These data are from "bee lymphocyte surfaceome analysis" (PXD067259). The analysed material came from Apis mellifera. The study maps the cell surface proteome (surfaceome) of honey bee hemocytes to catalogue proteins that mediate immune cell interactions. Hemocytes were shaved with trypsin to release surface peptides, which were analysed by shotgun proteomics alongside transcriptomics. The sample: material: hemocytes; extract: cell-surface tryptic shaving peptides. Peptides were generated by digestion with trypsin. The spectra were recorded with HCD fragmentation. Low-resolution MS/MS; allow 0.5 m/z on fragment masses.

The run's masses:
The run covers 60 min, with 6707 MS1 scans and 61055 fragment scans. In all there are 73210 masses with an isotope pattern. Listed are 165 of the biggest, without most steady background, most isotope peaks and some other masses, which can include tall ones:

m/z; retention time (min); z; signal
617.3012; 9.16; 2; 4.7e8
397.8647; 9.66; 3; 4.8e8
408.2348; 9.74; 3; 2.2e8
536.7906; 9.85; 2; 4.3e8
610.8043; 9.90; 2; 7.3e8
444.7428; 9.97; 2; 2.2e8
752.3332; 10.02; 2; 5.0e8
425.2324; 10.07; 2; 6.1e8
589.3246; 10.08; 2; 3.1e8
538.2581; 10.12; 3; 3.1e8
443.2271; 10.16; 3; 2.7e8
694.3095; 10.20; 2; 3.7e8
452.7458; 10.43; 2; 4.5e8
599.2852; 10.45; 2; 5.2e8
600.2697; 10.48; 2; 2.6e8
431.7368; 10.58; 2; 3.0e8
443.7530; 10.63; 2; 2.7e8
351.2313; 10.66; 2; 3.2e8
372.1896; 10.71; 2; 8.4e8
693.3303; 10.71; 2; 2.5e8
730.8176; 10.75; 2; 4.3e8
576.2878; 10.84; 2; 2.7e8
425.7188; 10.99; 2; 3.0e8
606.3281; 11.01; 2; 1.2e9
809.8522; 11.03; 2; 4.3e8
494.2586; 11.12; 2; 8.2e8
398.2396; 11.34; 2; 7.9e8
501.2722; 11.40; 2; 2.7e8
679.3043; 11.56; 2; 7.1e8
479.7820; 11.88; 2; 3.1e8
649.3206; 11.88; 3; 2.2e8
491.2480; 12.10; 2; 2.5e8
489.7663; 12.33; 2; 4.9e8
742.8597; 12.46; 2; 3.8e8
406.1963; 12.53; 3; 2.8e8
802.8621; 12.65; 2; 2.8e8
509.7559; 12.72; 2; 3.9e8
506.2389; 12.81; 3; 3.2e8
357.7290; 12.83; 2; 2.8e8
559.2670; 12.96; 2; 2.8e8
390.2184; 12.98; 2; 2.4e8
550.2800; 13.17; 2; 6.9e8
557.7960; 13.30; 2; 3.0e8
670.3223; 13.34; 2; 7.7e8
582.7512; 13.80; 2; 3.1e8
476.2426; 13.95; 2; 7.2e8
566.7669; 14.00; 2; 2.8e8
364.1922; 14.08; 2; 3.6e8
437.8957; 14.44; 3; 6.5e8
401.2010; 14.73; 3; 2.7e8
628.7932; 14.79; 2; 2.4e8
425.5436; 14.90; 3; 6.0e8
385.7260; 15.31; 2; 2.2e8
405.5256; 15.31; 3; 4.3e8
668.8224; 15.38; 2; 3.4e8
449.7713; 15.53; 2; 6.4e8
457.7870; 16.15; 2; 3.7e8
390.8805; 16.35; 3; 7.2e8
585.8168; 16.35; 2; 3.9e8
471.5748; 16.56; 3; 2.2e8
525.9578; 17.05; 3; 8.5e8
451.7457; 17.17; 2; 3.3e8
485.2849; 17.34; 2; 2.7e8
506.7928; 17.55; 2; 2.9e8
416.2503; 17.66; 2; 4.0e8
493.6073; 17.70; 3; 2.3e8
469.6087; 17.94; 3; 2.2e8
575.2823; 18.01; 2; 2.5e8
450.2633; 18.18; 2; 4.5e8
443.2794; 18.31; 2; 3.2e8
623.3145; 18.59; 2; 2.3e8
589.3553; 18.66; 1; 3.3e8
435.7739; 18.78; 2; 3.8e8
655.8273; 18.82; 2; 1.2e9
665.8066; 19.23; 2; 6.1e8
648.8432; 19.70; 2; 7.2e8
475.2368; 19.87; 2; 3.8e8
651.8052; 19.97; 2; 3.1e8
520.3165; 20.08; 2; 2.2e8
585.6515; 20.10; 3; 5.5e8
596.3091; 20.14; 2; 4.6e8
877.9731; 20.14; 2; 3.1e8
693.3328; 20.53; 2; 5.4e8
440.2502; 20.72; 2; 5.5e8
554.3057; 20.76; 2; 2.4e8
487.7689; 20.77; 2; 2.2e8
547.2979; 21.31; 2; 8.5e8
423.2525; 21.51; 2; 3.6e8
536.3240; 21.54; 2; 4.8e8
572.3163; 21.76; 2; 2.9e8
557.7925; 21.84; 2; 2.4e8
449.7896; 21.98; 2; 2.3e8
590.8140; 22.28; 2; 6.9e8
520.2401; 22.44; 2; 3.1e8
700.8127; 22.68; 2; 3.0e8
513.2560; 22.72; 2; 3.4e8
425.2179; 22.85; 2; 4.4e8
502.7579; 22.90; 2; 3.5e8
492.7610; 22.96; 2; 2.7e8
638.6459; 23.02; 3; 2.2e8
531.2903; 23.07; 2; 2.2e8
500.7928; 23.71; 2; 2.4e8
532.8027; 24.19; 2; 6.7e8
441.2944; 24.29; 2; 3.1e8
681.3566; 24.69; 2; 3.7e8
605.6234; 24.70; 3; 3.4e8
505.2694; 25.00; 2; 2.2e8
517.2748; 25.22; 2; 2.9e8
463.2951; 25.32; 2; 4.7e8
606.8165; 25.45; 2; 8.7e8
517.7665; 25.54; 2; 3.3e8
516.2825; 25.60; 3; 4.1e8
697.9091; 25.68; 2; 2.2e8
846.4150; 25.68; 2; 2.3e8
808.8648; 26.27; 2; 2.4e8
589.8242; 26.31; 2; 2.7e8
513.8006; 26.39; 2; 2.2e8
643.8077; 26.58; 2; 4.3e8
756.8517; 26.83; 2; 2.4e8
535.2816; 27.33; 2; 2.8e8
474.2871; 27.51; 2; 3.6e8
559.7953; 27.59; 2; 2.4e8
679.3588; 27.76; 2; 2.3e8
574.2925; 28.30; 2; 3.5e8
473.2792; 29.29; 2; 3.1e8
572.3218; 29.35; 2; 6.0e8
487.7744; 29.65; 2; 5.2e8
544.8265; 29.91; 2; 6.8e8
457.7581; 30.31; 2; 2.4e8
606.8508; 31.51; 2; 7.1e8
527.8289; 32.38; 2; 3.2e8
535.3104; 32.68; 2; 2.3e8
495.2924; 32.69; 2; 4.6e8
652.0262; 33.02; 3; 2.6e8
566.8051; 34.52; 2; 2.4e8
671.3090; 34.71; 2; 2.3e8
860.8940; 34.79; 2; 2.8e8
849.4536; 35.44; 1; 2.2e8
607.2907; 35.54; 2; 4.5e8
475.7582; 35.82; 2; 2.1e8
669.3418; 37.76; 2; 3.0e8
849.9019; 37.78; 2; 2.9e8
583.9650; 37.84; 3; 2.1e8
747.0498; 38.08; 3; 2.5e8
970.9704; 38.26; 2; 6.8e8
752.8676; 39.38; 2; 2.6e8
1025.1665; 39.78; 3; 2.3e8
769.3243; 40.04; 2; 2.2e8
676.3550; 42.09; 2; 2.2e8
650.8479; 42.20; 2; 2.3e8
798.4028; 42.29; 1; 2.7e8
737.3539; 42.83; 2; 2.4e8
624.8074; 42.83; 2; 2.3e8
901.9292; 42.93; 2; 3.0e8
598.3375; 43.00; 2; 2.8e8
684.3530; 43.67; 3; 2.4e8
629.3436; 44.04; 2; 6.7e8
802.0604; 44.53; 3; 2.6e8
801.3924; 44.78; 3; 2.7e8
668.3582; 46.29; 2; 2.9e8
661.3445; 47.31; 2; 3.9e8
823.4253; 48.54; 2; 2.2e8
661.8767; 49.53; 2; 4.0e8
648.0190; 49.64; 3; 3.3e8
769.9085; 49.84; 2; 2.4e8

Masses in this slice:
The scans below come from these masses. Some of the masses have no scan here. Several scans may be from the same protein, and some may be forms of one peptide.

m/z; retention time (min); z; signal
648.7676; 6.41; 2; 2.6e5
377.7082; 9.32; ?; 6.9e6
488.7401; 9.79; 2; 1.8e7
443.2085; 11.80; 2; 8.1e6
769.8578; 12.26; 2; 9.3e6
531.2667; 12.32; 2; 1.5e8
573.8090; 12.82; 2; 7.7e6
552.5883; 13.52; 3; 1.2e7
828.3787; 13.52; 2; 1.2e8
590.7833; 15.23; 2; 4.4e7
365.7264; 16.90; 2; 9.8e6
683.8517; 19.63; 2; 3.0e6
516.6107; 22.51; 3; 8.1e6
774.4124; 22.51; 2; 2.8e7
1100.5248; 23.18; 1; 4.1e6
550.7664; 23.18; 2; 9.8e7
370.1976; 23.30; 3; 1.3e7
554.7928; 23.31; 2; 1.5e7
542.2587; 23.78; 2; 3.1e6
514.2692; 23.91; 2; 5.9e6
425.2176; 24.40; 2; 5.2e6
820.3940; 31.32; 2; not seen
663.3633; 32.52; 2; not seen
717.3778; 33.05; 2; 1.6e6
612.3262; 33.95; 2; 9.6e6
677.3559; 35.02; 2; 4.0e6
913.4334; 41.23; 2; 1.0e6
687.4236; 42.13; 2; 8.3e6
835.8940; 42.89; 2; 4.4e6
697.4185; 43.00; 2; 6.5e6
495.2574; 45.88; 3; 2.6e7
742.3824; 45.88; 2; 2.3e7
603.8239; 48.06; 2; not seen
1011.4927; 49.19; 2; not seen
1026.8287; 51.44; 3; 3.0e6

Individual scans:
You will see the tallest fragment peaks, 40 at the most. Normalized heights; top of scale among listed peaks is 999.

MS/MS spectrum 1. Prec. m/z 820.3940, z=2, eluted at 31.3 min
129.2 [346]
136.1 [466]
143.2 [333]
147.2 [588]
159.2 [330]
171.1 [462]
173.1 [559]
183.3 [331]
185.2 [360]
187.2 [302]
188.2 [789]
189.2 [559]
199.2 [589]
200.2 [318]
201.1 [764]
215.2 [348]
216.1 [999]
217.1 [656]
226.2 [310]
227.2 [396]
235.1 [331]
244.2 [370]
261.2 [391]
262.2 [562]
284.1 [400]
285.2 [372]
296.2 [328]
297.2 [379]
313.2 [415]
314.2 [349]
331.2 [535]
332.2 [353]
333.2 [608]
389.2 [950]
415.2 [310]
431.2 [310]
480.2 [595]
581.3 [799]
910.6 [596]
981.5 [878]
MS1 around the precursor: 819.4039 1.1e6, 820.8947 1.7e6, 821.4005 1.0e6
Marked peaks: 147.2 -> y1; 188.2 -> a2; 216.1 -> b2; 262.2 -> y2; 313.2 -> b3-H2O; 331.2 -> b3; 333.2 -> y3; 480.2 -> y4; 581.3 -> y5; 910.6 -> y8; 981.5 -> y9
Rank 1: NTDNTLATDITFADK
Posterior probability: 0.99
Runners-up: nothing close
Source protein: Voltage-dependent anion-selective channel (551325, A0A7M7TFT7)

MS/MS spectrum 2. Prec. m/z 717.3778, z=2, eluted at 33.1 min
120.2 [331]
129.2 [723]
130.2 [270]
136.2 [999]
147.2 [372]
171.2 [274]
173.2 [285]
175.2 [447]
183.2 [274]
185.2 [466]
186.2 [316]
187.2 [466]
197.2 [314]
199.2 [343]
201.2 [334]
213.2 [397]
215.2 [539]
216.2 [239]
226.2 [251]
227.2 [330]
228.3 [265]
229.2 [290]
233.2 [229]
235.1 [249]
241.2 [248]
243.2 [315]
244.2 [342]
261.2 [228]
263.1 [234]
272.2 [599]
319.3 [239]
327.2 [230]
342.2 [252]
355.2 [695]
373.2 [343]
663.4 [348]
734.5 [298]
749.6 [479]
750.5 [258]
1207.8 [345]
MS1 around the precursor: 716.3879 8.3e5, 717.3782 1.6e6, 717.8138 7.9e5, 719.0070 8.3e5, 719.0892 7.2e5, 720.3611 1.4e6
Marked peaks: 129.2 -> y1-H2O; 147.2 -> y1; 173.2 -> b2; 187.2 -> y2-NH3; 244.2 -> a3; 272.2 -> b3; 319.3 -> y3; 355.2 -> b4-H2O; 373.2 -> b4; 734.5 -> y7
Rank 1: DGVTLTLSTNIDGK
Posterior probability: 0.90
Runners-up: nothing close
Source protein: Voltage-dependent anion-selective channel (551325, A0A7M7TFT7)

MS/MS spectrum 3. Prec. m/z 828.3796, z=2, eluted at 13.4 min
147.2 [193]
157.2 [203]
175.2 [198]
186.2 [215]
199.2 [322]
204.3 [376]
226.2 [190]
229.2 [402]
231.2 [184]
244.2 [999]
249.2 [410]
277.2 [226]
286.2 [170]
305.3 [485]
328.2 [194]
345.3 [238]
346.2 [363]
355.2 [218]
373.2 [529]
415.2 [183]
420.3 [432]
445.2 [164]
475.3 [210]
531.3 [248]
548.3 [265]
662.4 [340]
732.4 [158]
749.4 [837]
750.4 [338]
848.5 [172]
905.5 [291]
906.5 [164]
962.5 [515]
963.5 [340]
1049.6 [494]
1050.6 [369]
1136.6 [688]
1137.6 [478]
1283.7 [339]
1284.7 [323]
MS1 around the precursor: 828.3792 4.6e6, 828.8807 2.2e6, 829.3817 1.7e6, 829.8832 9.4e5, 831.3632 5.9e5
Marked peaks: 147.2 -> y1; 186.2 -> y2-H2O; 204.3 -> y2; 226.2 -> b3-H2O; 244.2 -> b3; 305.3 -> y3; 345.3 -> a4; 355.2 -> b4-H2O; 373.2 -> b4; 420.3 -> y4; 531.3 -> y5-NH3; 548.3 -> y5; 662.4 -> y6; 732.4 -> y7-NH3; 749.4 -> y7; 750.4 -> y7 isotope; 848.5 -> y8; 905.5 -> y9; 906.5 -> y9 isotope; 962.5 -> y10; 963.5 -> y10 isotope; 1049.6 -> y11; 1050.6 -> y11 isotope; 1136.6 -> y12; 1137.6 -> y12 isotope; 1283.7 -> y13; 1284.7 -> y13 isotope
Rank 1: SGVEFSSGGVSNQDTGK
Posterior probability: 0.99
Runners-up: nothing close
Source protein: Voltage-dependent anion-selective channel (551325, A0A7M7TFT7)

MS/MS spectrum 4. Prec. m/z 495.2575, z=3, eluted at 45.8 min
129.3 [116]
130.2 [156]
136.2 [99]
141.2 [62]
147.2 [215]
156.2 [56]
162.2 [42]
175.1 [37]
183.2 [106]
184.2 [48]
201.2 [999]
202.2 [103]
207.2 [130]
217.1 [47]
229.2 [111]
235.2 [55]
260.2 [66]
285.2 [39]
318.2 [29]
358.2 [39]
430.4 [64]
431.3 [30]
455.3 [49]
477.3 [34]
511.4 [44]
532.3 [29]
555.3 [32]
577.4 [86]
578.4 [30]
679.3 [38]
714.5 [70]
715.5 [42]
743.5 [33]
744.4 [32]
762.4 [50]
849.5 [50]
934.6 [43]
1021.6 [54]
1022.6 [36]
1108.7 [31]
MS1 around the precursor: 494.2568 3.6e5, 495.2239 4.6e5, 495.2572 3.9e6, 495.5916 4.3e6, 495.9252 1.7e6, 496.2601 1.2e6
Marked peaks: 129.3 -> y1-H2O; 130.2 -> y1-NH3; 136.2 -> imm(Y); 147.2 -> y1; 201.2 -> a2; 229.2 -> b2; 260.2 -> y2; 358.2 -> b3-H2O; 430.4 -> y4; 511.4 -> y9 2+; 532.3 -> b5-H2O; 577.4 -> y5; 578.4 -> y5 isotope; 714.5 -> y6; 715.5 -> y6 isotope; 934.6 -> y8; 1021.6 -> y9; 1022.6 -> y9 isotope; 1108.7 -> y10
Rank 1: DLFSSGYHFGLIK
Posterior probability: 0.99
Runners-up: nothing close
Source protein: Voltage-dependent anion-selective channel (551325, A0A7M7TFT7)

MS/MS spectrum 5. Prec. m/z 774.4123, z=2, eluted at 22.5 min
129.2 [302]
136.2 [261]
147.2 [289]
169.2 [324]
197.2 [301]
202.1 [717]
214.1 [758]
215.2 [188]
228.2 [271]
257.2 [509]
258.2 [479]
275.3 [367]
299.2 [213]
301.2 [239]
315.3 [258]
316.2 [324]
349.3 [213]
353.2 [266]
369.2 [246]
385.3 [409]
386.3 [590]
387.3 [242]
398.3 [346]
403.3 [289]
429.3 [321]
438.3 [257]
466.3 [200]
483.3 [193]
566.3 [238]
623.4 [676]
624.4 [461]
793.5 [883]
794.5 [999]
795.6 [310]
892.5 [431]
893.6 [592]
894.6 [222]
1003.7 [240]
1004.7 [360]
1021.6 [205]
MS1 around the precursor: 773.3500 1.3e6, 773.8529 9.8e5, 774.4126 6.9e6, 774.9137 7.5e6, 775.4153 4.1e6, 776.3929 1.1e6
Marked peaks: 129.2 -> y1-H2O; 136.2 -> imm(Y); 147.2 -> y1; 197.2 -> b2-NH3; 214.1 -> b2; 257.2 -> y2-H2O; 275.3 -> y2; 301.2 -> b3; 385.3 -> y3-H2O; 398.3 -> b4-NH3; 403.3 -> y3; 566.3 -> y4; 623.4 -> y5; 793.5 -> y7; 794.5 -> b8-H2O; 795.6 -> b8-H2O isotope; 892.5 -> y8; 1003.7 -> y9-NH3
Rank 1: VNSNLQVGLGYQQK
Posterior probability: 0.99
Runners-up: nothing close
Source protein: Voltage-dependent anion-selective channel (551325, A0A7M7TFT7)

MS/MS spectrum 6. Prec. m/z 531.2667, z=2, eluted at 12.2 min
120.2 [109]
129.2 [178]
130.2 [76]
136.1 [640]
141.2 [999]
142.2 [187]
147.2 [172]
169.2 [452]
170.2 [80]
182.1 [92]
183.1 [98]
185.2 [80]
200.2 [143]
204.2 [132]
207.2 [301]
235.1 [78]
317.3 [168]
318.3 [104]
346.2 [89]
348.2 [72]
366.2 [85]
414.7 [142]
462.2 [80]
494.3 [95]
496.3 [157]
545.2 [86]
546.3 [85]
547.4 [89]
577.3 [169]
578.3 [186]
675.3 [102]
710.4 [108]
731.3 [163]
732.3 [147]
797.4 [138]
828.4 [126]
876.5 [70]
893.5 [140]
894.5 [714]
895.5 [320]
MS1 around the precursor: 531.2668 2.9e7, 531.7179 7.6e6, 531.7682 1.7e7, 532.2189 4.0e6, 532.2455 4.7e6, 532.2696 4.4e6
Marked peaks: 129.2 -> y1-H2O; 136.1 -> imm(Y); 141.2 -> a2; 147.2 -> y1; 169.2 -> b2; 204.2 -> y2; 317.3 -> y3; 546.3 -> y5; 876.5 -> y8-NH3; 893.5 -> y8
Rank 1: APPSYNDLGK
Posterior probability: 0.99
Runners-up: nothing close
Source protein: Voltage-dependent anion-selective channel (551325, A0A7M7TFT7)

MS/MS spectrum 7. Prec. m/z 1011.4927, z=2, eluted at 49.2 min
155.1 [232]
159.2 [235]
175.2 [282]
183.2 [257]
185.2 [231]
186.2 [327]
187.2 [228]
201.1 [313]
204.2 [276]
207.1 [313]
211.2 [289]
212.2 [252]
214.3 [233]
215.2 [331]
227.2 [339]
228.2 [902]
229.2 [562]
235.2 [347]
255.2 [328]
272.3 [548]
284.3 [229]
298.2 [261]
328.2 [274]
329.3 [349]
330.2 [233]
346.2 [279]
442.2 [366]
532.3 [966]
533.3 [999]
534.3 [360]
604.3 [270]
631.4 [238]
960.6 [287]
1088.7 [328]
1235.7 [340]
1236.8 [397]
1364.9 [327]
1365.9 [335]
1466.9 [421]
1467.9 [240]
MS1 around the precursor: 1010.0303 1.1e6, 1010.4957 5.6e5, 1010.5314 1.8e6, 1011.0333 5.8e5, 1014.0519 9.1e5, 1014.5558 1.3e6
Marked peaks: none made
Rank 1: not identified

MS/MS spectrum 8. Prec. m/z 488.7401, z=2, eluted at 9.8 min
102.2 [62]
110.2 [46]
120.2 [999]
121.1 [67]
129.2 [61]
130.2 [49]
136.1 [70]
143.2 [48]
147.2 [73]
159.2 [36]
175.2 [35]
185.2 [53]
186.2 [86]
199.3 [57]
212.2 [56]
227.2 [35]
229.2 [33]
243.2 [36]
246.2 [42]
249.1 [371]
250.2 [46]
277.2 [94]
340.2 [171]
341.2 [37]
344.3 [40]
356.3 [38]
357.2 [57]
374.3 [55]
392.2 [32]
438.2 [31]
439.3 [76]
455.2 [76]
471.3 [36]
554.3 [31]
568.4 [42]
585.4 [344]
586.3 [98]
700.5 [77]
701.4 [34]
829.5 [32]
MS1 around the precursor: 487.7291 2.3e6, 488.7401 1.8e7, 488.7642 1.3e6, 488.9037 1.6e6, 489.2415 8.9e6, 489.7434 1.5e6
Marked peaks: 129.2 -> y1-H2O; 147.2 -> y1; 229.2 -> y2-NH3; 246.2 -> y2; 249.1 -> a2; 277.2 -> b2; 356.3 -> y3-H2O; 357.2 -> y3-NH3; 374.3 -> y3; 392.2 -> b3; 568.4 -> y5-NH3; 585.4 -> y5; 586.3 -> y5 isotope; 700.5 -> y6; 701.4 -> y6 isotope; 829.5 -> y7
Rank 1: FEDPNQVK
Posterior probability: 0.90
Runners-up: nothing close
Source protein: NPC intracellular cholesterol transporter 2 homolog a (LOC725038, A0A7M7FXY2)

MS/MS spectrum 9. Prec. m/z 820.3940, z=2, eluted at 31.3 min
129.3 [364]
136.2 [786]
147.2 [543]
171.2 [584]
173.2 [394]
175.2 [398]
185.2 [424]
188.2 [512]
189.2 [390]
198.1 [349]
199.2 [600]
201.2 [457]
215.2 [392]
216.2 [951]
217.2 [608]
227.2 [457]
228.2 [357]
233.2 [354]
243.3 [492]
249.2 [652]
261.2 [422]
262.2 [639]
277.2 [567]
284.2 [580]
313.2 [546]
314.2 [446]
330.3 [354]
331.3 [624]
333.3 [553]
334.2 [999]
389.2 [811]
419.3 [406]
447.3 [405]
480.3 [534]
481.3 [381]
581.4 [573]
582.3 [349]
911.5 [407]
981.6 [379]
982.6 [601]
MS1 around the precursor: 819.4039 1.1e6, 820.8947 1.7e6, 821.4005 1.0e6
The same precursor as scan 1 and at about the same time. Recurring here: that scan's b2, b3, y1, y2, y3, y4, y5 and y9.
Marked peaks: 147.2 -> y1; 188.2 -> a2; 198.1 -> b2-H2O; 199.2 -> b2-NH3; 216.2 -> b2; 262.2 -> y2; 313.2 -> b3-H2O; 331.3 -> b3; 333.3 -> y3; 480.3 -> y4; 581.4 -> y5; 981.6 -> y9
Rank 1: NTDNTLATDITFADK
Posterior probability: 0.99
Runners-up: nothing close
Source protein: Voltage-dependent anion-selective channel (551325, A0A7M7TFT7)

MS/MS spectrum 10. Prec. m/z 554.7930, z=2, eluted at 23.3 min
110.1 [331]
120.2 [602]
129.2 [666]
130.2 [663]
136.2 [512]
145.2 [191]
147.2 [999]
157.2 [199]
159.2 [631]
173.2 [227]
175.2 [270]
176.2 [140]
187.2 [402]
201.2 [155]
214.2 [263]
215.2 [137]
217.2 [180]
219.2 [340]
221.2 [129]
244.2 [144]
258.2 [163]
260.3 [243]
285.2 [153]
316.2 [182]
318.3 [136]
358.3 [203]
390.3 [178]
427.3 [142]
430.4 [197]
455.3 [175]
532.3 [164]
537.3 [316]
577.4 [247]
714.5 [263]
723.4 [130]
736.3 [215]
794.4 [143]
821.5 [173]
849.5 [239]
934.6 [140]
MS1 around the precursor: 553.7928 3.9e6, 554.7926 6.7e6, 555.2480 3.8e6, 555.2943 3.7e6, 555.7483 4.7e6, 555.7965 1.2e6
Against scan 4, the neutral mass is about 375.18 Da lighter. Shared peaks include scan 4's y1, y2, y4, y5, y6 and y8.
Marked peaks: 110.1 -> imm(H); 120.2 -> imm(F); 129.2 -> y1-H2O; 136.2 -> imm(Y); 147.2 -> y1; 157.2 -> b2-H2O; 175.2 -> b2; 214.2 -> b3-H2O; 260.3 -> y2; 430.4 -> y4; 532.3 -> b5; 577.4 -> y5; 714.5 -> y6; 736.3 -> b7; 821.5 -> a8; 849.5 -> b8; 934.6 -> y8
Rank 1: SSGYHFGLIK
Posterior probability: 0.99
Runners-up: nothing close
Source protein: Voltage-dependent anion-selective channel (551325, A0A7M7TFT7)

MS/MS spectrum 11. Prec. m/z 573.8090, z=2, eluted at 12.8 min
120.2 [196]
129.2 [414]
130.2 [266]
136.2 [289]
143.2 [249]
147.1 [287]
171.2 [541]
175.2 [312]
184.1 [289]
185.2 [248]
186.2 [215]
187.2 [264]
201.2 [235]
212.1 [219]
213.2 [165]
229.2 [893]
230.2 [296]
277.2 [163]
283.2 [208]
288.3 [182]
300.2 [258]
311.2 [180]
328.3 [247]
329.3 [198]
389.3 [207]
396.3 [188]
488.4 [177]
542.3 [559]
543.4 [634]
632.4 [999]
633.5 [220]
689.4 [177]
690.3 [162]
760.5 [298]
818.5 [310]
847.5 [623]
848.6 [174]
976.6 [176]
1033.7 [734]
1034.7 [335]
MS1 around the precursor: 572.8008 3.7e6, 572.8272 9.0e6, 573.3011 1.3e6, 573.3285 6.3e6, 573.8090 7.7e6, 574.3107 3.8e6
Marked peaks: 143.2 -> a2; 171.2 -> b2; 175.2 -> y1; 283.2 -> b3-NH3; 288.3 -> y2; 300.2 -> b3; 389.3 -> y3; 488.4 -> y4; 632.4 -> y6; 633.5 -> y6 isotope; 760.5 -> y7; 847.5 -> y8; 848.6 -> y8 isotope; 976.6 -> y9; 1033.7 -> y10; 1034.7 -> y10 isotope
Rank 1: IGESQGSVTLR
Posterior probability: 0.99
Runners-up: nothing close
Source protein: Take-out-like carrier protein JHBP-1 (JHBP-1, A0A8U0WQG5)

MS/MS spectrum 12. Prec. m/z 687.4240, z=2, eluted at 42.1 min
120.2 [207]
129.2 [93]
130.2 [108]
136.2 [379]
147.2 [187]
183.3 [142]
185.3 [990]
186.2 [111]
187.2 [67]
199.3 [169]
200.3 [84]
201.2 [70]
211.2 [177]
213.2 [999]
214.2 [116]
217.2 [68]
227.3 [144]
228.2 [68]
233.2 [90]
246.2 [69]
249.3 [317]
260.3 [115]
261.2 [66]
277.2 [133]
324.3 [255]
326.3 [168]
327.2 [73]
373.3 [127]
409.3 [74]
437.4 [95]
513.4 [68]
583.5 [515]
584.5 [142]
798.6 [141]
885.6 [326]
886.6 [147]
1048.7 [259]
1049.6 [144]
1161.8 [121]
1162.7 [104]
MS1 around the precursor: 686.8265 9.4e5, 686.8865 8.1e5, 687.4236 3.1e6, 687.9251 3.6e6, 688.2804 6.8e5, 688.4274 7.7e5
Marked peaks: 129.2 -> y1-H2O; 130.2 -> y1-NH3; 136.2 -> imm(Y); 147.2 -> y1; 185.3 -> a2; 213.2 -> b2; 260.3 -> y2; 326.3 -> b3; 373.3 -> y3; 583.5 -> y5; 584.5 -> y5 isotope; 798.6 -> y7; 885.6 -> y8; 886.6 -> y8 isotope; 1048.7 -> y9; 1049.6 -> y9 isotope; 1161.8 -> y10; 1162.7 -> y10 isotope
Rank 1: VLLYSSQPLLLK
Posterior probability: 0.99
Runners-up: nothing close
Source protein: Uncharacterized protein LOC725661 (LOC725661, A0A7M7G858)

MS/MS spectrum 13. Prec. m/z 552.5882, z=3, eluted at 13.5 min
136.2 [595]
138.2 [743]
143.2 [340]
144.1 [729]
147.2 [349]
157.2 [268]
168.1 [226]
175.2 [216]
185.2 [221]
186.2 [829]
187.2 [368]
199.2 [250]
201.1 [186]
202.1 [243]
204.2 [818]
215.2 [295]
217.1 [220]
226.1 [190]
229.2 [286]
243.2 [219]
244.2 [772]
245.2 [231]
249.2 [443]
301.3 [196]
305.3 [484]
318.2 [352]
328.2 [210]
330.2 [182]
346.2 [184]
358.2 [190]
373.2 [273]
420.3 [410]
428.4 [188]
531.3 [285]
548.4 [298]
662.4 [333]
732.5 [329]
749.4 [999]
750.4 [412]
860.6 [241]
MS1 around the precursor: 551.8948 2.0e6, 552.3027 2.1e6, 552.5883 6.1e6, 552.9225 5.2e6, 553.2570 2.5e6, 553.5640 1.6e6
The same neutral mass as scan 3, in a different charge state and at about the same time. Shared peaks include scan 3's b4, y1, y2, y3, y4, y5, y6 and y7.
Marked peaks: 147.2 -> y1; 186.2 -> y2-H2O; 204.2 -> y2; 226.1 -> b3-H2O; 244.2 -> b3; 305.3 -> y3; 373.2 -> b4; 420.3 -> y4; 531.3 -> y5-NH3; 548.4 -> y5; 662.4 -> y6; 749.4 -> y7; 750.4 -> y7 isotope
Rank 1: SGVEFSSGGVSNQDTGK
Posterior probability: 0.99
Runners-up: nothing close
Source protein: Voltage-dependent anion-selective channel (551325, A0A7M7TFT7)

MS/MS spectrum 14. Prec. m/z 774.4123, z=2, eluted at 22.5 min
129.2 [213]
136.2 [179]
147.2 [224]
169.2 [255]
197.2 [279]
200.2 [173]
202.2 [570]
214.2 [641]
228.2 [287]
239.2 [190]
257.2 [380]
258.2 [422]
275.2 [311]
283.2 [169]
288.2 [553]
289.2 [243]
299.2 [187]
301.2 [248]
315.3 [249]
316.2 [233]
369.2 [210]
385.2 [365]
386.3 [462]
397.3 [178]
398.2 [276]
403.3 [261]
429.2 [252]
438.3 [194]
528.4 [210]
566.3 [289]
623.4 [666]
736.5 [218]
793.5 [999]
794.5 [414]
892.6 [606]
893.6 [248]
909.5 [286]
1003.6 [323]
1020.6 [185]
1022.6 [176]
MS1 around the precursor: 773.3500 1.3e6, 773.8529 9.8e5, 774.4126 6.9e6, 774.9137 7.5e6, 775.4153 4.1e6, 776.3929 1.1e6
The same precursor as scan 5 and at about the same time. The peaks in common include scan 5's b3, y1, y2, y3, y4, y5, y7 and y8.
Marked peaks: 129.2 -> y1-H2O; 136.2 -> imm(Y); 147.2 -> y1; 197.2 -> b2-NH3; 214.2 -> b2; 257.2 -> y2-H2O; 258.2 -> y2-NH3; 275.2 -> y2; 283.2 -> b3-H2O; 301.2 -> b3; 385.2 -> y3-H2O; 386.3 -> y3-NH3; 397.3 -> b4-H2O; 398.2 -> b4-NH3; 403.3 -> y3; 528.4 -> b5; 566.3 -> y4; 623.4 -> y5; 736.5 -> y6; 793.5 -> y7; 794.5 -> y7 isotope; 892.6 -> y8; 893.6 -> y8 isotope; 1020.6 -> y9
Rank 1: VNSNLQVGLGYQQK
Posterior probability: 0.99
Runners-up: nothing close
Source protein: Voltage-dependent anion-selective channel (551325, A0A7M7TFT7)

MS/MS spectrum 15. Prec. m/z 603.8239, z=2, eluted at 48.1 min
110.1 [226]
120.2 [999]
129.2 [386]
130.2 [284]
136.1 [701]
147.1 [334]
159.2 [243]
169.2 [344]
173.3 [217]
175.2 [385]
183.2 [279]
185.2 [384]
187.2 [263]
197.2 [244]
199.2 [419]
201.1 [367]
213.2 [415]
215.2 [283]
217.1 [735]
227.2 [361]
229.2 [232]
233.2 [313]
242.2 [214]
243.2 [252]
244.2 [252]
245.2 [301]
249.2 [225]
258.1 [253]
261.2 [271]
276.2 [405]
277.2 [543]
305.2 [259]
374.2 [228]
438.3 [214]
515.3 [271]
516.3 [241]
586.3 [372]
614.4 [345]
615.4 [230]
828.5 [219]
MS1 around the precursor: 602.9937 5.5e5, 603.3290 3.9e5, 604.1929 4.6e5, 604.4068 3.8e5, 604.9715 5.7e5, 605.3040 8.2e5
Marked peaks: 136.1 -> imm(Y); 217.1 -> y2; 249.2 -> a2; 277.2 -> b2; 374.2 -> b3; 586.3 -> b5
Rank 1: EFPVLQIYPT
Posterior probability: 0.70
Runners-up: nothing close
Source protein: NPC intracellular cholesterol transporter 2 homolog a (LOC725038, A0A7M7FXY2), if the peptide is right

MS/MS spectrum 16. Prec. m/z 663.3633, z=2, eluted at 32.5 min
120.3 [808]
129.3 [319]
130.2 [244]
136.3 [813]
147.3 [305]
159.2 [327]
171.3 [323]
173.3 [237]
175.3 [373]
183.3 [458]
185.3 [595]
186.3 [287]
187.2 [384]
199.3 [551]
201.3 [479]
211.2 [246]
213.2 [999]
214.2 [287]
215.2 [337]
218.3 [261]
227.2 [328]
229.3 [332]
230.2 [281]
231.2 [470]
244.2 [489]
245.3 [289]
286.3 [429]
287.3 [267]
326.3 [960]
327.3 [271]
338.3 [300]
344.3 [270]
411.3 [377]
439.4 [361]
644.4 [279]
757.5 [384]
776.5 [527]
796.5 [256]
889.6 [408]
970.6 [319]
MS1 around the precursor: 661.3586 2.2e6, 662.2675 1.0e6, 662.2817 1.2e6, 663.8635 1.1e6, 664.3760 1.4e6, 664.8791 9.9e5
Marked peaks: none made
Rank 1: none found

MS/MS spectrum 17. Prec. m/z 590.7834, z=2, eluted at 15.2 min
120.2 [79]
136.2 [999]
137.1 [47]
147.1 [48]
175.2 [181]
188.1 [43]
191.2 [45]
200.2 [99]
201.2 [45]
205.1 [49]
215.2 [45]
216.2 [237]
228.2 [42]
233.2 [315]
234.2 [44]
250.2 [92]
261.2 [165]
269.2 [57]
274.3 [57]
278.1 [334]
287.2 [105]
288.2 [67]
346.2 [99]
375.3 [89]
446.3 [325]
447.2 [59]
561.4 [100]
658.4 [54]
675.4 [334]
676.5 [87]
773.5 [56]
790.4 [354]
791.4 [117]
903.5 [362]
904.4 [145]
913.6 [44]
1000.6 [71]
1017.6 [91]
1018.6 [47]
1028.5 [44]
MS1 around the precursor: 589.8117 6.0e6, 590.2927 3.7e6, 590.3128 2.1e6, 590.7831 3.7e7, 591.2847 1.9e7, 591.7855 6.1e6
Marked peaks: 175.2 -> y1; 250.2 -> a2; 261.2 -> b2-NH3; 278.1 -> b2; 288.2 -> y2; 375.3 -> y3; 446.3 -> y4; 447.2 -> y4 isotope; 561.4 -> y5; 658.4 -> y6-NH3; 675.4 -> y6; 676.5 -> y6 isotope; 773.5 -> y7-NH3; 790.4 -> y7; 791.4 -> y7 isotope; 903.5 -> y8; 904.4 -> y8 isotope; 1000.6 -> y9-NH3; 1017.6 -> y9; 1018.6 -> y9 isotope
Rank 1: YNLDNDASIR
Posterior probability: 0.99
Runners-up: nothing close
Source protein: Voltage-dependent anion-selective channel (551325, A0A7M7TFT7)

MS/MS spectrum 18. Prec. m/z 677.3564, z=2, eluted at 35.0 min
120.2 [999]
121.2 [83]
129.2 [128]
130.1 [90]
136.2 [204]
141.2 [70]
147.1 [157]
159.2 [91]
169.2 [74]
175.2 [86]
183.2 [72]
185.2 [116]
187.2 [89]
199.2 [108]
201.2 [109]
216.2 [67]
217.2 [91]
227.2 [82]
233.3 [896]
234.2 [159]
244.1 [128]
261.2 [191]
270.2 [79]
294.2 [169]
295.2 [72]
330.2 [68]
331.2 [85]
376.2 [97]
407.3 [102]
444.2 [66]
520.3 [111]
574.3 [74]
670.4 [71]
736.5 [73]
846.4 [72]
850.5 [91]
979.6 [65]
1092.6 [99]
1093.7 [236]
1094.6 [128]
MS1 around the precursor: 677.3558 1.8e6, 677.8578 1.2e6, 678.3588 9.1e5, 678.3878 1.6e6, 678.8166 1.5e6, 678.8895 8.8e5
Marked peaks: 129.2 -> y1-H2O; 147.1 -> y1; 233.3 -> a2; 261.2 -> b2; 294.2 -> y2; 407.3 -> y3; 520.3 -> y4; 736.5 -> y6; 850.5 -> y7; 979.6 -> y8; 1093.7 -> y9; 1094.6 -> y9 isotope
Rank 1: FINENSELLFK
Posterior probability: 0.99
Runners-up: nothing close
Source protein: Take-out-like carrier protein JHBP-1 (JHBP-1, A0A8U0WQG5)

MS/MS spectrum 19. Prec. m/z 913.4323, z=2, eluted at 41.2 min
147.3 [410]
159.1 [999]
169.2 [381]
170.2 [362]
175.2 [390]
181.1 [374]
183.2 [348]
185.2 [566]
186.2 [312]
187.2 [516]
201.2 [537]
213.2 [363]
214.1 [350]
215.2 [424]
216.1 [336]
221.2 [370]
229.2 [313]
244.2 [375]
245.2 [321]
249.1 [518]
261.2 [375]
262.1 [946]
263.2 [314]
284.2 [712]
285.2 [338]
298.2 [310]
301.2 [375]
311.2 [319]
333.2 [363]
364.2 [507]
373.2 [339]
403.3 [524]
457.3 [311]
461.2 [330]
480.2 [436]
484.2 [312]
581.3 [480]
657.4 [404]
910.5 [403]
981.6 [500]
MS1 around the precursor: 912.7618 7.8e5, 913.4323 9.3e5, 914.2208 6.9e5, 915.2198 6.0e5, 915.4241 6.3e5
Compared with scan 1, the neutral mass is about 186.08 Da heavier. Shared peaks include scan 1's y1, y2, y3, y4, y5, y8 and y9.
Marked peaks: 147.3 -> y1; 262.1 -> y2; 284.2 -> b2-NH3; 301.2 -> b2; 333.2 -> y3; 480.2 -> y4; 581.3 -> y5; 910.5 -> y8; 981.6 -> y9
Rank 1: WNTDNTLATDITFADK
Posterior probability: 0.99
Runners-up: nothing close
Source protein: Voltage-dependent anion-selective channel (551325, A0A7M7TFT7)

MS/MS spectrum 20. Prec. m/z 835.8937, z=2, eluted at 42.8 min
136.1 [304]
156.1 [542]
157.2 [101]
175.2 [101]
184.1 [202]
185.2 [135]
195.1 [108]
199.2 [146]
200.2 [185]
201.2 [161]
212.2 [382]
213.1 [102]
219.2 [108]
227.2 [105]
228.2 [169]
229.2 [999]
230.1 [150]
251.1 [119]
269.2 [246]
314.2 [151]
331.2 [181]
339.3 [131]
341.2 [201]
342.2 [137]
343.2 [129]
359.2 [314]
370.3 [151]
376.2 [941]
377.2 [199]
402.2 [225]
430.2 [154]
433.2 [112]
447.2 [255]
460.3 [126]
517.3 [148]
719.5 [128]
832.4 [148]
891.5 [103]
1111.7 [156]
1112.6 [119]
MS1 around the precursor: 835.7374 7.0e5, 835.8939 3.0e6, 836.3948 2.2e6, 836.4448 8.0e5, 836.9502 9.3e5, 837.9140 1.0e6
Marked peaks: 136.1 -> imm(Y); 156.1 -> y1; 212.2 -> b2-NH3; 229.2 -> b2; 251.1 -> y2-H2O; 269.2 -> y2; 359.2 -> b3-NH3; 370.3 -> y3; 376.2 -> b3; 377.2 -> b3 isotope; 430.2 -> b4-NH3; 447.2 -> b4; 517.3 -> y4; 719.5 -> y6; 891.5 -> y8; 1111.7 -> y10; 1112.6 -> y10 isotope
Rank 1: NNFALGYTASDFTLH
Posterior probability: 0.99
Runners-up: nothing close
Source protein: Voltage-dependent anion-selective channel (551325, A0A7M7TFT7)

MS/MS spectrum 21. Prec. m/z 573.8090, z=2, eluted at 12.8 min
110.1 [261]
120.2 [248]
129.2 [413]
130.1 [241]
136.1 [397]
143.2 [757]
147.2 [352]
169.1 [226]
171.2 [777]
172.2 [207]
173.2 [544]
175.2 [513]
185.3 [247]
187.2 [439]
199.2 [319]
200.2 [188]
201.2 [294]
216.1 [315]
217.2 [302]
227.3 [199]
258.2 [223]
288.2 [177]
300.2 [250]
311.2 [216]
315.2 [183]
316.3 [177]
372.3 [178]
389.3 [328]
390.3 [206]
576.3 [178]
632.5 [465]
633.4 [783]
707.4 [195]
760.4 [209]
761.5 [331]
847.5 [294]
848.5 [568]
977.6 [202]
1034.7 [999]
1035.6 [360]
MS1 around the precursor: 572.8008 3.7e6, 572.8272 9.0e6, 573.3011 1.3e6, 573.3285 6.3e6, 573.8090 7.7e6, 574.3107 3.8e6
Same precursor as scan 11 and at about the same time. Shared peaks include scan 11's b2, b3, y1, y2, y3, y6, y7 and y8.
Marked peaks: 143.2 -> a2; 171.2 -> b2; 175.2 -> y1; 288.2 -> y2; 300.2 -> b3; 372.3 -> y3-NH3; 389.3 -> y3; 632.5 -> y6; 760.4 -> y7; 847.5 -> y8
Rank 1: IGESQGSVTLR
Posterior probability: 0.99
Runners-up: nothing close
Source protein: Take-out-like carrier protein JHBP-1 (JHBP-1, A0A8U0WQG5)

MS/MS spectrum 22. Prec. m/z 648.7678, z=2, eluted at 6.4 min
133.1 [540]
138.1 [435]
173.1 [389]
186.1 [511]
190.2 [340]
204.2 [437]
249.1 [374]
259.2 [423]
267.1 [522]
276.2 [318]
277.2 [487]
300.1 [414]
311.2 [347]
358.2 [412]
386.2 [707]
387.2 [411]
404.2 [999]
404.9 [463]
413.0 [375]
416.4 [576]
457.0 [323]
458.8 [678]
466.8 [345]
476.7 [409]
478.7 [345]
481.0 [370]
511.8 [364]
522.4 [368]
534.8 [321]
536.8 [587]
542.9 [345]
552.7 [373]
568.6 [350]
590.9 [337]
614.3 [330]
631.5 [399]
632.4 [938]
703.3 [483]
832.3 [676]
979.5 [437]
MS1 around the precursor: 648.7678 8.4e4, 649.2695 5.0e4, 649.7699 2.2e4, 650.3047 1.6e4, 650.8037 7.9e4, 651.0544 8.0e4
Marked peaks: none made
Rank 1: no peptide assigned

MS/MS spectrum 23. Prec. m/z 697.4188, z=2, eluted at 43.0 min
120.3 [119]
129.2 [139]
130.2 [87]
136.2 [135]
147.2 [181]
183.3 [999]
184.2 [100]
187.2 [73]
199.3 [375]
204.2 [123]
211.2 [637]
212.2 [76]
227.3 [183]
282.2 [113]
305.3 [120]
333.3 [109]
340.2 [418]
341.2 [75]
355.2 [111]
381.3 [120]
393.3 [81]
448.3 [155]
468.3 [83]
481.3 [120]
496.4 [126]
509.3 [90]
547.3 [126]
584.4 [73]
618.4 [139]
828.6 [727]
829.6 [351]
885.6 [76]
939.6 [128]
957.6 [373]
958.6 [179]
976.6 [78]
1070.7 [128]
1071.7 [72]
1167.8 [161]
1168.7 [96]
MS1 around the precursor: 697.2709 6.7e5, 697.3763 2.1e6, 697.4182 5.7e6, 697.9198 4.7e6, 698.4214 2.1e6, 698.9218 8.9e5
Marked peaks: 129.2 -> y1-H2O; 147.2 -> y1; 199.3 -> a2; 227.3 -> b2; 333.3 -> y3; 448.3 -> y4; 547.3 -> y5; 584.4 -> y11 2+; 618.4 -> y6; 828.6 -> y8; 829.6 -> y8 isotope; 939.6 -> y9-H2O; 957.6 -> y9; 958.6 -> y9 isotope; 1070.7 -> y10; 1071.7 -> y10 isotope; 1167.8 -> y11; 1168.7 -> y11 isotope
Rank 1: ILPIEPLAVDSVK
Posterior probability: 0.99
Runners-up: nothing close
Source protein: Take-out-like carrier protein JHBP-1 (JHBP-1, A0A8U0WQG5)

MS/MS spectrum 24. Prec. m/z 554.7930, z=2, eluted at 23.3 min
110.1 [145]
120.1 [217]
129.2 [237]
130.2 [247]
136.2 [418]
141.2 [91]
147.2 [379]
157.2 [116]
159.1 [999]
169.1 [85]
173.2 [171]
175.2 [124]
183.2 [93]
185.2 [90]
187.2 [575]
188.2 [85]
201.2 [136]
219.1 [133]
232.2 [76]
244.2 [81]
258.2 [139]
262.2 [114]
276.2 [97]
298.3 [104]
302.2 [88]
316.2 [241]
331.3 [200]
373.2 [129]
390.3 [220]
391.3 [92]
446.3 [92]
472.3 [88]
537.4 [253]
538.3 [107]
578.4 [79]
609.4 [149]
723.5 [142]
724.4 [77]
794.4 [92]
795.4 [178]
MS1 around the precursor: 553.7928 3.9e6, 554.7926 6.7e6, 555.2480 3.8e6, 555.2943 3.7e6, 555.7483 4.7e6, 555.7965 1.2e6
Marked peaks: 129.2 -> y1-H2O; 130.2 -> y1-NH3; 147.2 -> y1; 173.2 -> a2; 183.2 -> b2-H2O; 201.2 -> b2; 258.2 -> y2-H2O; 276.2 -> y2; 609.4 -> y5; 794.4 -> y7
Rank 1: LSIGKDAM(ox)EK at M+1
Posterior probability: 0.40
Runners-up: SSGYHFGLIK (confidence 0.15)

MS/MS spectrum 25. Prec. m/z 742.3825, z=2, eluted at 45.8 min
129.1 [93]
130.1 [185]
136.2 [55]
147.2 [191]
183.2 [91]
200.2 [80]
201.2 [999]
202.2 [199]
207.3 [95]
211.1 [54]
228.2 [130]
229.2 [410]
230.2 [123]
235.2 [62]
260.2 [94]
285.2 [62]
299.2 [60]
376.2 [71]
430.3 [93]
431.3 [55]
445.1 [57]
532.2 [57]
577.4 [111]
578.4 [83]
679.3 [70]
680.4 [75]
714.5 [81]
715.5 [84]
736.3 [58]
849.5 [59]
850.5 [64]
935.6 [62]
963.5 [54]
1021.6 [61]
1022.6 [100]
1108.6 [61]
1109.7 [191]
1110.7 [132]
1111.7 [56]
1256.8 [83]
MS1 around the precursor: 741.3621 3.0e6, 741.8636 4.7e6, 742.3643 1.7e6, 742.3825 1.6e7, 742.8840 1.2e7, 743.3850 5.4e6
Same neutral mass as scan 4, at another charge and at about the same time. Shared peaks include that scan's b2, y1, y2, y4, y5, y6, y9 and y10.
Marked peaks: 129.1 -> y1-H2O; 130.1 -> y1-NH3; 136.2 -> imm(Y); 147.2 -> y1; 201.2 -> a2; 211.1 -> b2-H2O; 229.2 -> b2; 260.2 -> y2; 376.2 -> b3; 430.3 -> y4; 445.1 -> b4-H2O; 532.2 -> b5-H2O; 577.4 -> y5; 714.5 -> y6; 1021.6 -> y9; 1108.6 -> y10
Rank 1: DLFSSGYHFGLIK
Posterior probability: 0.99
Runners-up: nothing close
Source protein: Voltage-dependent anion-selective channel (551325, A0A7M7TFT7)

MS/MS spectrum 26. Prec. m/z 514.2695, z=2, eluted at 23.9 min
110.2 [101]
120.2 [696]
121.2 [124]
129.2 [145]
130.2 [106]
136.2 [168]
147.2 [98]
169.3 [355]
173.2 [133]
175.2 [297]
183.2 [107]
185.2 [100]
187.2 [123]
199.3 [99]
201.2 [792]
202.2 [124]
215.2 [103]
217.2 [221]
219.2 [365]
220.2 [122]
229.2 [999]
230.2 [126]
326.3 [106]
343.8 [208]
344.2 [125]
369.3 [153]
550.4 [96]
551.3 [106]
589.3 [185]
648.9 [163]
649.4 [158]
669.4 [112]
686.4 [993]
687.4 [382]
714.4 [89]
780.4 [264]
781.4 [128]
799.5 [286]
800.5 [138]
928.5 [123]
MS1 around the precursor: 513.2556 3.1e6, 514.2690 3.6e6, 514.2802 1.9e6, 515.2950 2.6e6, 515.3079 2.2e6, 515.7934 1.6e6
Marked peaks: 175.2 -> y1; 201.2 -> a2; 229.2 -> b2; 343.8 -> y5 2+; 589.3 -> y4; 649.4 -> b6-H2O; 669.4 -> y5-NH3; 686.4 -> y5; 687.4 -> y5 isotope; 799.5 -> y6; 800.5 -> y6 isotope; 928.5 -> y7
Rank 1: VELPNNWR
Posterior probability: 0.99
Runners-up: nothing close
Source protein: Take-out-like carrier protein JHBP-1 (JHBP-1, A0A8U0WQG5)

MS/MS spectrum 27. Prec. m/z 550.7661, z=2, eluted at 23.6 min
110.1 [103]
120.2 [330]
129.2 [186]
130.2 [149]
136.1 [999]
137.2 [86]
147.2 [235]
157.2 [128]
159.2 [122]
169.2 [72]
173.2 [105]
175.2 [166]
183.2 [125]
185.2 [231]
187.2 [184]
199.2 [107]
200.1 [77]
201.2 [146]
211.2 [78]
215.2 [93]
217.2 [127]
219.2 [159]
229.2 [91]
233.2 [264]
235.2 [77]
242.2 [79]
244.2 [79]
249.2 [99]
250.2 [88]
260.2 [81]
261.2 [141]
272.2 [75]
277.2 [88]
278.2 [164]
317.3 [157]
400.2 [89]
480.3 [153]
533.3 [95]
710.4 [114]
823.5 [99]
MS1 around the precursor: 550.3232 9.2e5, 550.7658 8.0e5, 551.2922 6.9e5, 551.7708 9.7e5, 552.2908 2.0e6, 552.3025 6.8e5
Marked peaks: 129.2 -> y1-H2O; 147.2 -> y1; 242.2 -> y2-H2O; 260.2 -> y2; 261.2 -> b2-NH3; 278.2 -> b2; 317.3 -> y3; 480.3 -> y4; 710.4 -> y6; 823.5 -> y7
Rank 1: YNIDDYGLK
Posterior probability: 0.99
Runners-up: nothing close
Source protein: Voltage-dependent anion-selective channel (551325, A0A7M7TFT7)

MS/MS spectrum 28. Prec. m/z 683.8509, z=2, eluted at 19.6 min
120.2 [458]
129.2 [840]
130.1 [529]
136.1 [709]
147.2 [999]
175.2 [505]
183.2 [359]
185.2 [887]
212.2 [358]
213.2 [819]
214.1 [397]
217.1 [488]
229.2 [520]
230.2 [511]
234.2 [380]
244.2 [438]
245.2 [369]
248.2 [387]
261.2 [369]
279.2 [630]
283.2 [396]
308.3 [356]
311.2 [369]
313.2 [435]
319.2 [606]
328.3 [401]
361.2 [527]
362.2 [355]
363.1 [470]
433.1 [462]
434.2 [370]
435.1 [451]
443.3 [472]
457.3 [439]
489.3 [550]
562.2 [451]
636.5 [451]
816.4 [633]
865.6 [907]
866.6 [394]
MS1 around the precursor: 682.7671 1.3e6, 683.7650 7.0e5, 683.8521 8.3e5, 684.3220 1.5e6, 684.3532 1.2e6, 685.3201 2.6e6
Marked peaks: 120.2 -> imm(F); 129.2 -> y1-H2O; 147.2 -> y1 or a2; 175.2 -> b2; 248.2 -> y2; 261.2 -> a3; 319.2 -> y3; 489.3 -> y5; 636.5 -> y6; 865.6 -> y8; 866.6 -> y8 isotope
Rank 1: SSNNVTQFGIATK
Posterior probability: 0.99
Runners-up: nothing close
Source protein: Voltage-dependent anion-selective channel (551325, A0A7M7TFT7)

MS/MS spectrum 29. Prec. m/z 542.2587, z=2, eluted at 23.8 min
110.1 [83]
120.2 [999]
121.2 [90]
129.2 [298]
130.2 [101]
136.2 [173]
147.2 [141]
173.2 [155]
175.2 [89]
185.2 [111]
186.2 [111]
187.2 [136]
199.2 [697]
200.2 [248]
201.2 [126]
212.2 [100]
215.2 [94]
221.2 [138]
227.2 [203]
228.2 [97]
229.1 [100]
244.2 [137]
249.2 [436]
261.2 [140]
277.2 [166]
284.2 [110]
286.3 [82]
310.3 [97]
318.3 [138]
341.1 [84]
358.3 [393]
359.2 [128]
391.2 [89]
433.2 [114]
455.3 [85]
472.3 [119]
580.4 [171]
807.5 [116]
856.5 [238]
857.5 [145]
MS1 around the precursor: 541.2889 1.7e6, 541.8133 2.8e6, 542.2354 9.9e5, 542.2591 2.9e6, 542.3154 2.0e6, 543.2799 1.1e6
Marked peaks: 129.2 -> y1-H2O; 147.2 -> y1; 244.2 -> y2-NH3; 249.2 -> a2; 261.2 -> y2; 277.2 -> b2; 318.3 -> y3; 391.2 -> b3; 433.2 -> y4; 580.4 -> y5; 807.5 -> y7
Rank 1: FENLFDGNK
Posterior probability: 0.99
Runners-up: nothing close
Source protein: Take-out-like carrier protein JHBP-1 (JHBP-1, A0A8U0WQG5)

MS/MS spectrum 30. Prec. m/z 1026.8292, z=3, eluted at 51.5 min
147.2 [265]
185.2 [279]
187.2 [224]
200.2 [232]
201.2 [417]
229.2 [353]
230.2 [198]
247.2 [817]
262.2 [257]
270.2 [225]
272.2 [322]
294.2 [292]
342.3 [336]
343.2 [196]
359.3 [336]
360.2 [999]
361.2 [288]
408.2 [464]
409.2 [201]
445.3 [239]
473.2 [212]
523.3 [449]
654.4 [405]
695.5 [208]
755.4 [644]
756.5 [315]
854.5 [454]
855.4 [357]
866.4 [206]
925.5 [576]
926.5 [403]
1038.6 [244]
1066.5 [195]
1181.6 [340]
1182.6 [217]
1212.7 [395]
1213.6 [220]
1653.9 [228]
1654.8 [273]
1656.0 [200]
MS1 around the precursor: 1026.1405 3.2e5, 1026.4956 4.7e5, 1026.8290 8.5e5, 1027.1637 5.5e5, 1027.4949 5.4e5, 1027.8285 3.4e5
Marked peaks: none made
Rank 1: not identified

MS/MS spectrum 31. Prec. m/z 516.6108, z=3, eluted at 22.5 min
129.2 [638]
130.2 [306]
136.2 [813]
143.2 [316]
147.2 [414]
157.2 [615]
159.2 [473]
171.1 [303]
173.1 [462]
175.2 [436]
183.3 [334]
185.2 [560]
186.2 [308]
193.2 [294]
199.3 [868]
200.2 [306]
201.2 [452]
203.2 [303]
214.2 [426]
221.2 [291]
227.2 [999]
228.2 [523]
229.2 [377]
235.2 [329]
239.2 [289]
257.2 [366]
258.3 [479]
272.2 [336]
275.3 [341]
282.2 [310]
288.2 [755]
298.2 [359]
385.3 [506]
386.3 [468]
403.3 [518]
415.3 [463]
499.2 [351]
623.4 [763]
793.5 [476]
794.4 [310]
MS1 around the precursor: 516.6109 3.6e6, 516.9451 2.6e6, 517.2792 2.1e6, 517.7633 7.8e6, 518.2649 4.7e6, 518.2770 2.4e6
Same neutral mass as scan 5, at another charge and at about the same time. The peaks in common include that scan's b2, y1, y2, y3, y5 and y7.
Marked peaks: 129.2 -> y1-H2O; 136.2 -> imm(Y); 147.2 -> y1; 193.2 -> y3-H2O 2+; 214.2 -> b2; 257.2 -> y2-H2O; 275.3 -> y2; 385.3 -> y3-H2O; 403.3 -> y3; 415.3 -> b4; 623.4 -> y5; 793.5 -> y7; 794.4 -> y7 isotope
Rank 1: VNSNLQVGLGYQQK
Posterior probability: 0.99
Runners-up: nothing close
Source protein: Voltage-dependent anion-selective channel (551325, A0A7M7TFT7)

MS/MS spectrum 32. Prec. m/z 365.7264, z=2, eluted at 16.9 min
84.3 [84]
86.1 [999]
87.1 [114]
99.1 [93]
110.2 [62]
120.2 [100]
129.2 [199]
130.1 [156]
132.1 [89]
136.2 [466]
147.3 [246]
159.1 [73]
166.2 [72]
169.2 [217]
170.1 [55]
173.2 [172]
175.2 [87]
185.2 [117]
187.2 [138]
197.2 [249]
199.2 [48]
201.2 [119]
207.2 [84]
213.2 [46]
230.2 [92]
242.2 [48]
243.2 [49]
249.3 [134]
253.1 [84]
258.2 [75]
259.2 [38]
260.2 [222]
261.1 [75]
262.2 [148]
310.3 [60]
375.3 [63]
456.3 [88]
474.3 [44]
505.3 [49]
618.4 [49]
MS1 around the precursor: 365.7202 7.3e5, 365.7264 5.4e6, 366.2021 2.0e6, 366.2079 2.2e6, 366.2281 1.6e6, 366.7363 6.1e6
Marked peaks: none made
Rank 1: no confident match

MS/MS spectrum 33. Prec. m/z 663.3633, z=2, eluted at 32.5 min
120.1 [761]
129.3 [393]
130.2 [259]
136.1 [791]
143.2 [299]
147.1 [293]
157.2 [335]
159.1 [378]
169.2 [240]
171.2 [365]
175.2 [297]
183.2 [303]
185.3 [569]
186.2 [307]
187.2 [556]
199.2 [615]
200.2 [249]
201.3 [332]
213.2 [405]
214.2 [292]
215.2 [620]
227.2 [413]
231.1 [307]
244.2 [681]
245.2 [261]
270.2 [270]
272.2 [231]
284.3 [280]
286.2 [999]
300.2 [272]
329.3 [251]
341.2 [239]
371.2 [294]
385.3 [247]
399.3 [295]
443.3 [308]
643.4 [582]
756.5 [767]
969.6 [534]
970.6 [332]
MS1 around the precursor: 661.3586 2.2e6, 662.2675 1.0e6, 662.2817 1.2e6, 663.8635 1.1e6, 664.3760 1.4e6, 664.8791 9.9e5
Marked peaks: 157.2 -> y1-H2O; 159.1 -> a2; 169.2 -> b2-H2O; 175.2 -> y1; 187.2 -> b2; 244.2 -> b3; 272.2 -> y2; 329.3 -> y3; 443.3 -> y5; 643.4 -> y7; 756.5 -> y8; 969.6 -> y10; 970.6 -> y10 isotope
Rank 1: DAGINVISIGGGPR
Posterior probability: 0.99
Runners-up: nothing close
Source protein: GPI inositol-deacylase (LOC724361, A0A7M7LIA0)

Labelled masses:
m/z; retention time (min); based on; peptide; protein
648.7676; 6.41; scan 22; unknown; -
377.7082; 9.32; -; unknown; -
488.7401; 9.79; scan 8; FEDPNQVK; NPC intracellular cholesterol transporter 2 homolog a (A0A7M7FXY2)
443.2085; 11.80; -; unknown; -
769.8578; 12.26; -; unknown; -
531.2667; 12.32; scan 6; APPSYNDLGK; Voltage-dependent anion-selective channel (A0A7M7TFT7)
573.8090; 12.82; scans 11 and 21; IGESQGSVTLR; JHBP-1
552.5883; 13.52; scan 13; SGVEFSSGGVSNQDTGK; Voltage-dependent anion-selective channel (A0A7M7TFT7)
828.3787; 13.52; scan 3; SGVEFSSGGVSNQDTGK; Voltage-dependent anion-selective channel (A0A7M7TFT7)
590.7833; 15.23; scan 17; YNLDNDASIR; Voltage-dependent anion-selective channel (A0A7M7TFT7)
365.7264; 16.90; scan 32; unknown; -
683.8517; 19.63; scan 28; SSNNVTQFGIATK; Voltage-dependent anion-selective channel (A0A7M7TFT7)
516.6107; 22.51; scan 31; VNSNLQVGLGYQQK; Voltage-dependent anion-selective channel (A0A7M7TFT7)
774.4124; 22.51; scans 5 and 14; VNSNLQVGLGYQQK; Voltage-dependent anion-selective channel (A0A7M7TFT7)
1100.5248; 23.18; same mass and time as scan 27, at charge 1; YNIDDYGLK; Voltage-dependent anion-selective channel (A0A7M7TFT7)
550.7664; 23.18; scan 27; YNIDDYGLK; Voltage-dependent anion-selective channel (A0A7M7TFT7)
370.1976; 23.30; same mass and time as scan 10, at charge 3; SSGYHFGLIK; Voltage-dependent anion-selective channel (A0A7M7TFT7)
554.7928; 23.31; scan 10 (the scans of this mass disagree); SSGYHFGLIK; Voltage-dependent anion-selective channel (A0A7M7TFT7)
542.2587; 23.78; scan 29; FENLFDGNK; JHBP-1
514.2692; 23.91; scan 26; VELPNNWR; JHBP-1
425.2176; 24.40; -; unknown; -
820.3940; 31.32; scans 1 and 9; NTDNTLATDITFADK; Voltage-dependent anion-selective channel (A0A7M7TFT7)
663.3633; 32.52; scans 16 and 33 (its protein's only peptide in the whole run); DAGINVISIGGGPR; GPI inositol-deacylase (A0A7M7LIA0) (rests on one peptide)
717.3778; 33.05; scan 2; DGVTLTLSTNIDGK; Voltage-dependent anion-selective channel (A0A7M7TFT7)
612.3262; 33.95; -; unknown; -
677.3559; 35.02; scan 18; FINENSELLFK; JHBP-1
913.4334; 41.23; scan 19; WNTDNTLATDITFADK; Voltage-dependent anion-selective channel (A0A7M7TFT7)
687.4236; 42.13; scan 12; VLLYSSQPLLLK; Uncharacterized protein LOC725661 (A0A7M7G858)
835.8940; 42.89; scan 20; NNFALGYTASDFTLH; Voltage-dependent anion-selective channel (A0A7M7TFT7)
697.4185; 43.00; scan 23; ILPIEPLAVDSVK; JHBP-1
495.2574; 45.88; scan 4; DLFSSGYHFGLIK; Voltage-dependent anion-selective channel (A0A7M7TFT7)
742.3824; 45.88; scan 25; DLFSSGYHFGLIK; Voltage-dependent anion-selective channel (A0A7M7TFT7)
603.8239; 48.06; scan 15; EFPVLQIYPT (uncertain); NPC intracellular cholesterol transporter 2 homolog a (A0A7M7FXY2), if the peptide is right
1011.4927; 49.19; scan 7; unknown; -
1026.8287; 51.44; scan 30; unknown; -

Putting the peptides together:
- Scans 1, 2, 3, 4, 5, 6, 9, 10, 13, 14, 17, 19, 20, 25, 27, 28 and 31: 12 peptides of Voltage-dependent anion-selective channel (551325, A0A7M7TFT7). These scans cover residues 2-11, 15-27, 36-52, 61-69, 74-89, 167-181, 212-234, 237-250 and 253-266 of its 283 residues.
- Scans 11, 18, 21, 23, 26 and 29: 5 peptides of Take-out-like carrier protein JHBP-1 (JHBP-1, A0A8U0WQG5). These scans cover residues 22-29, 64-87, 192-200 and 209-219 of its 253 residues.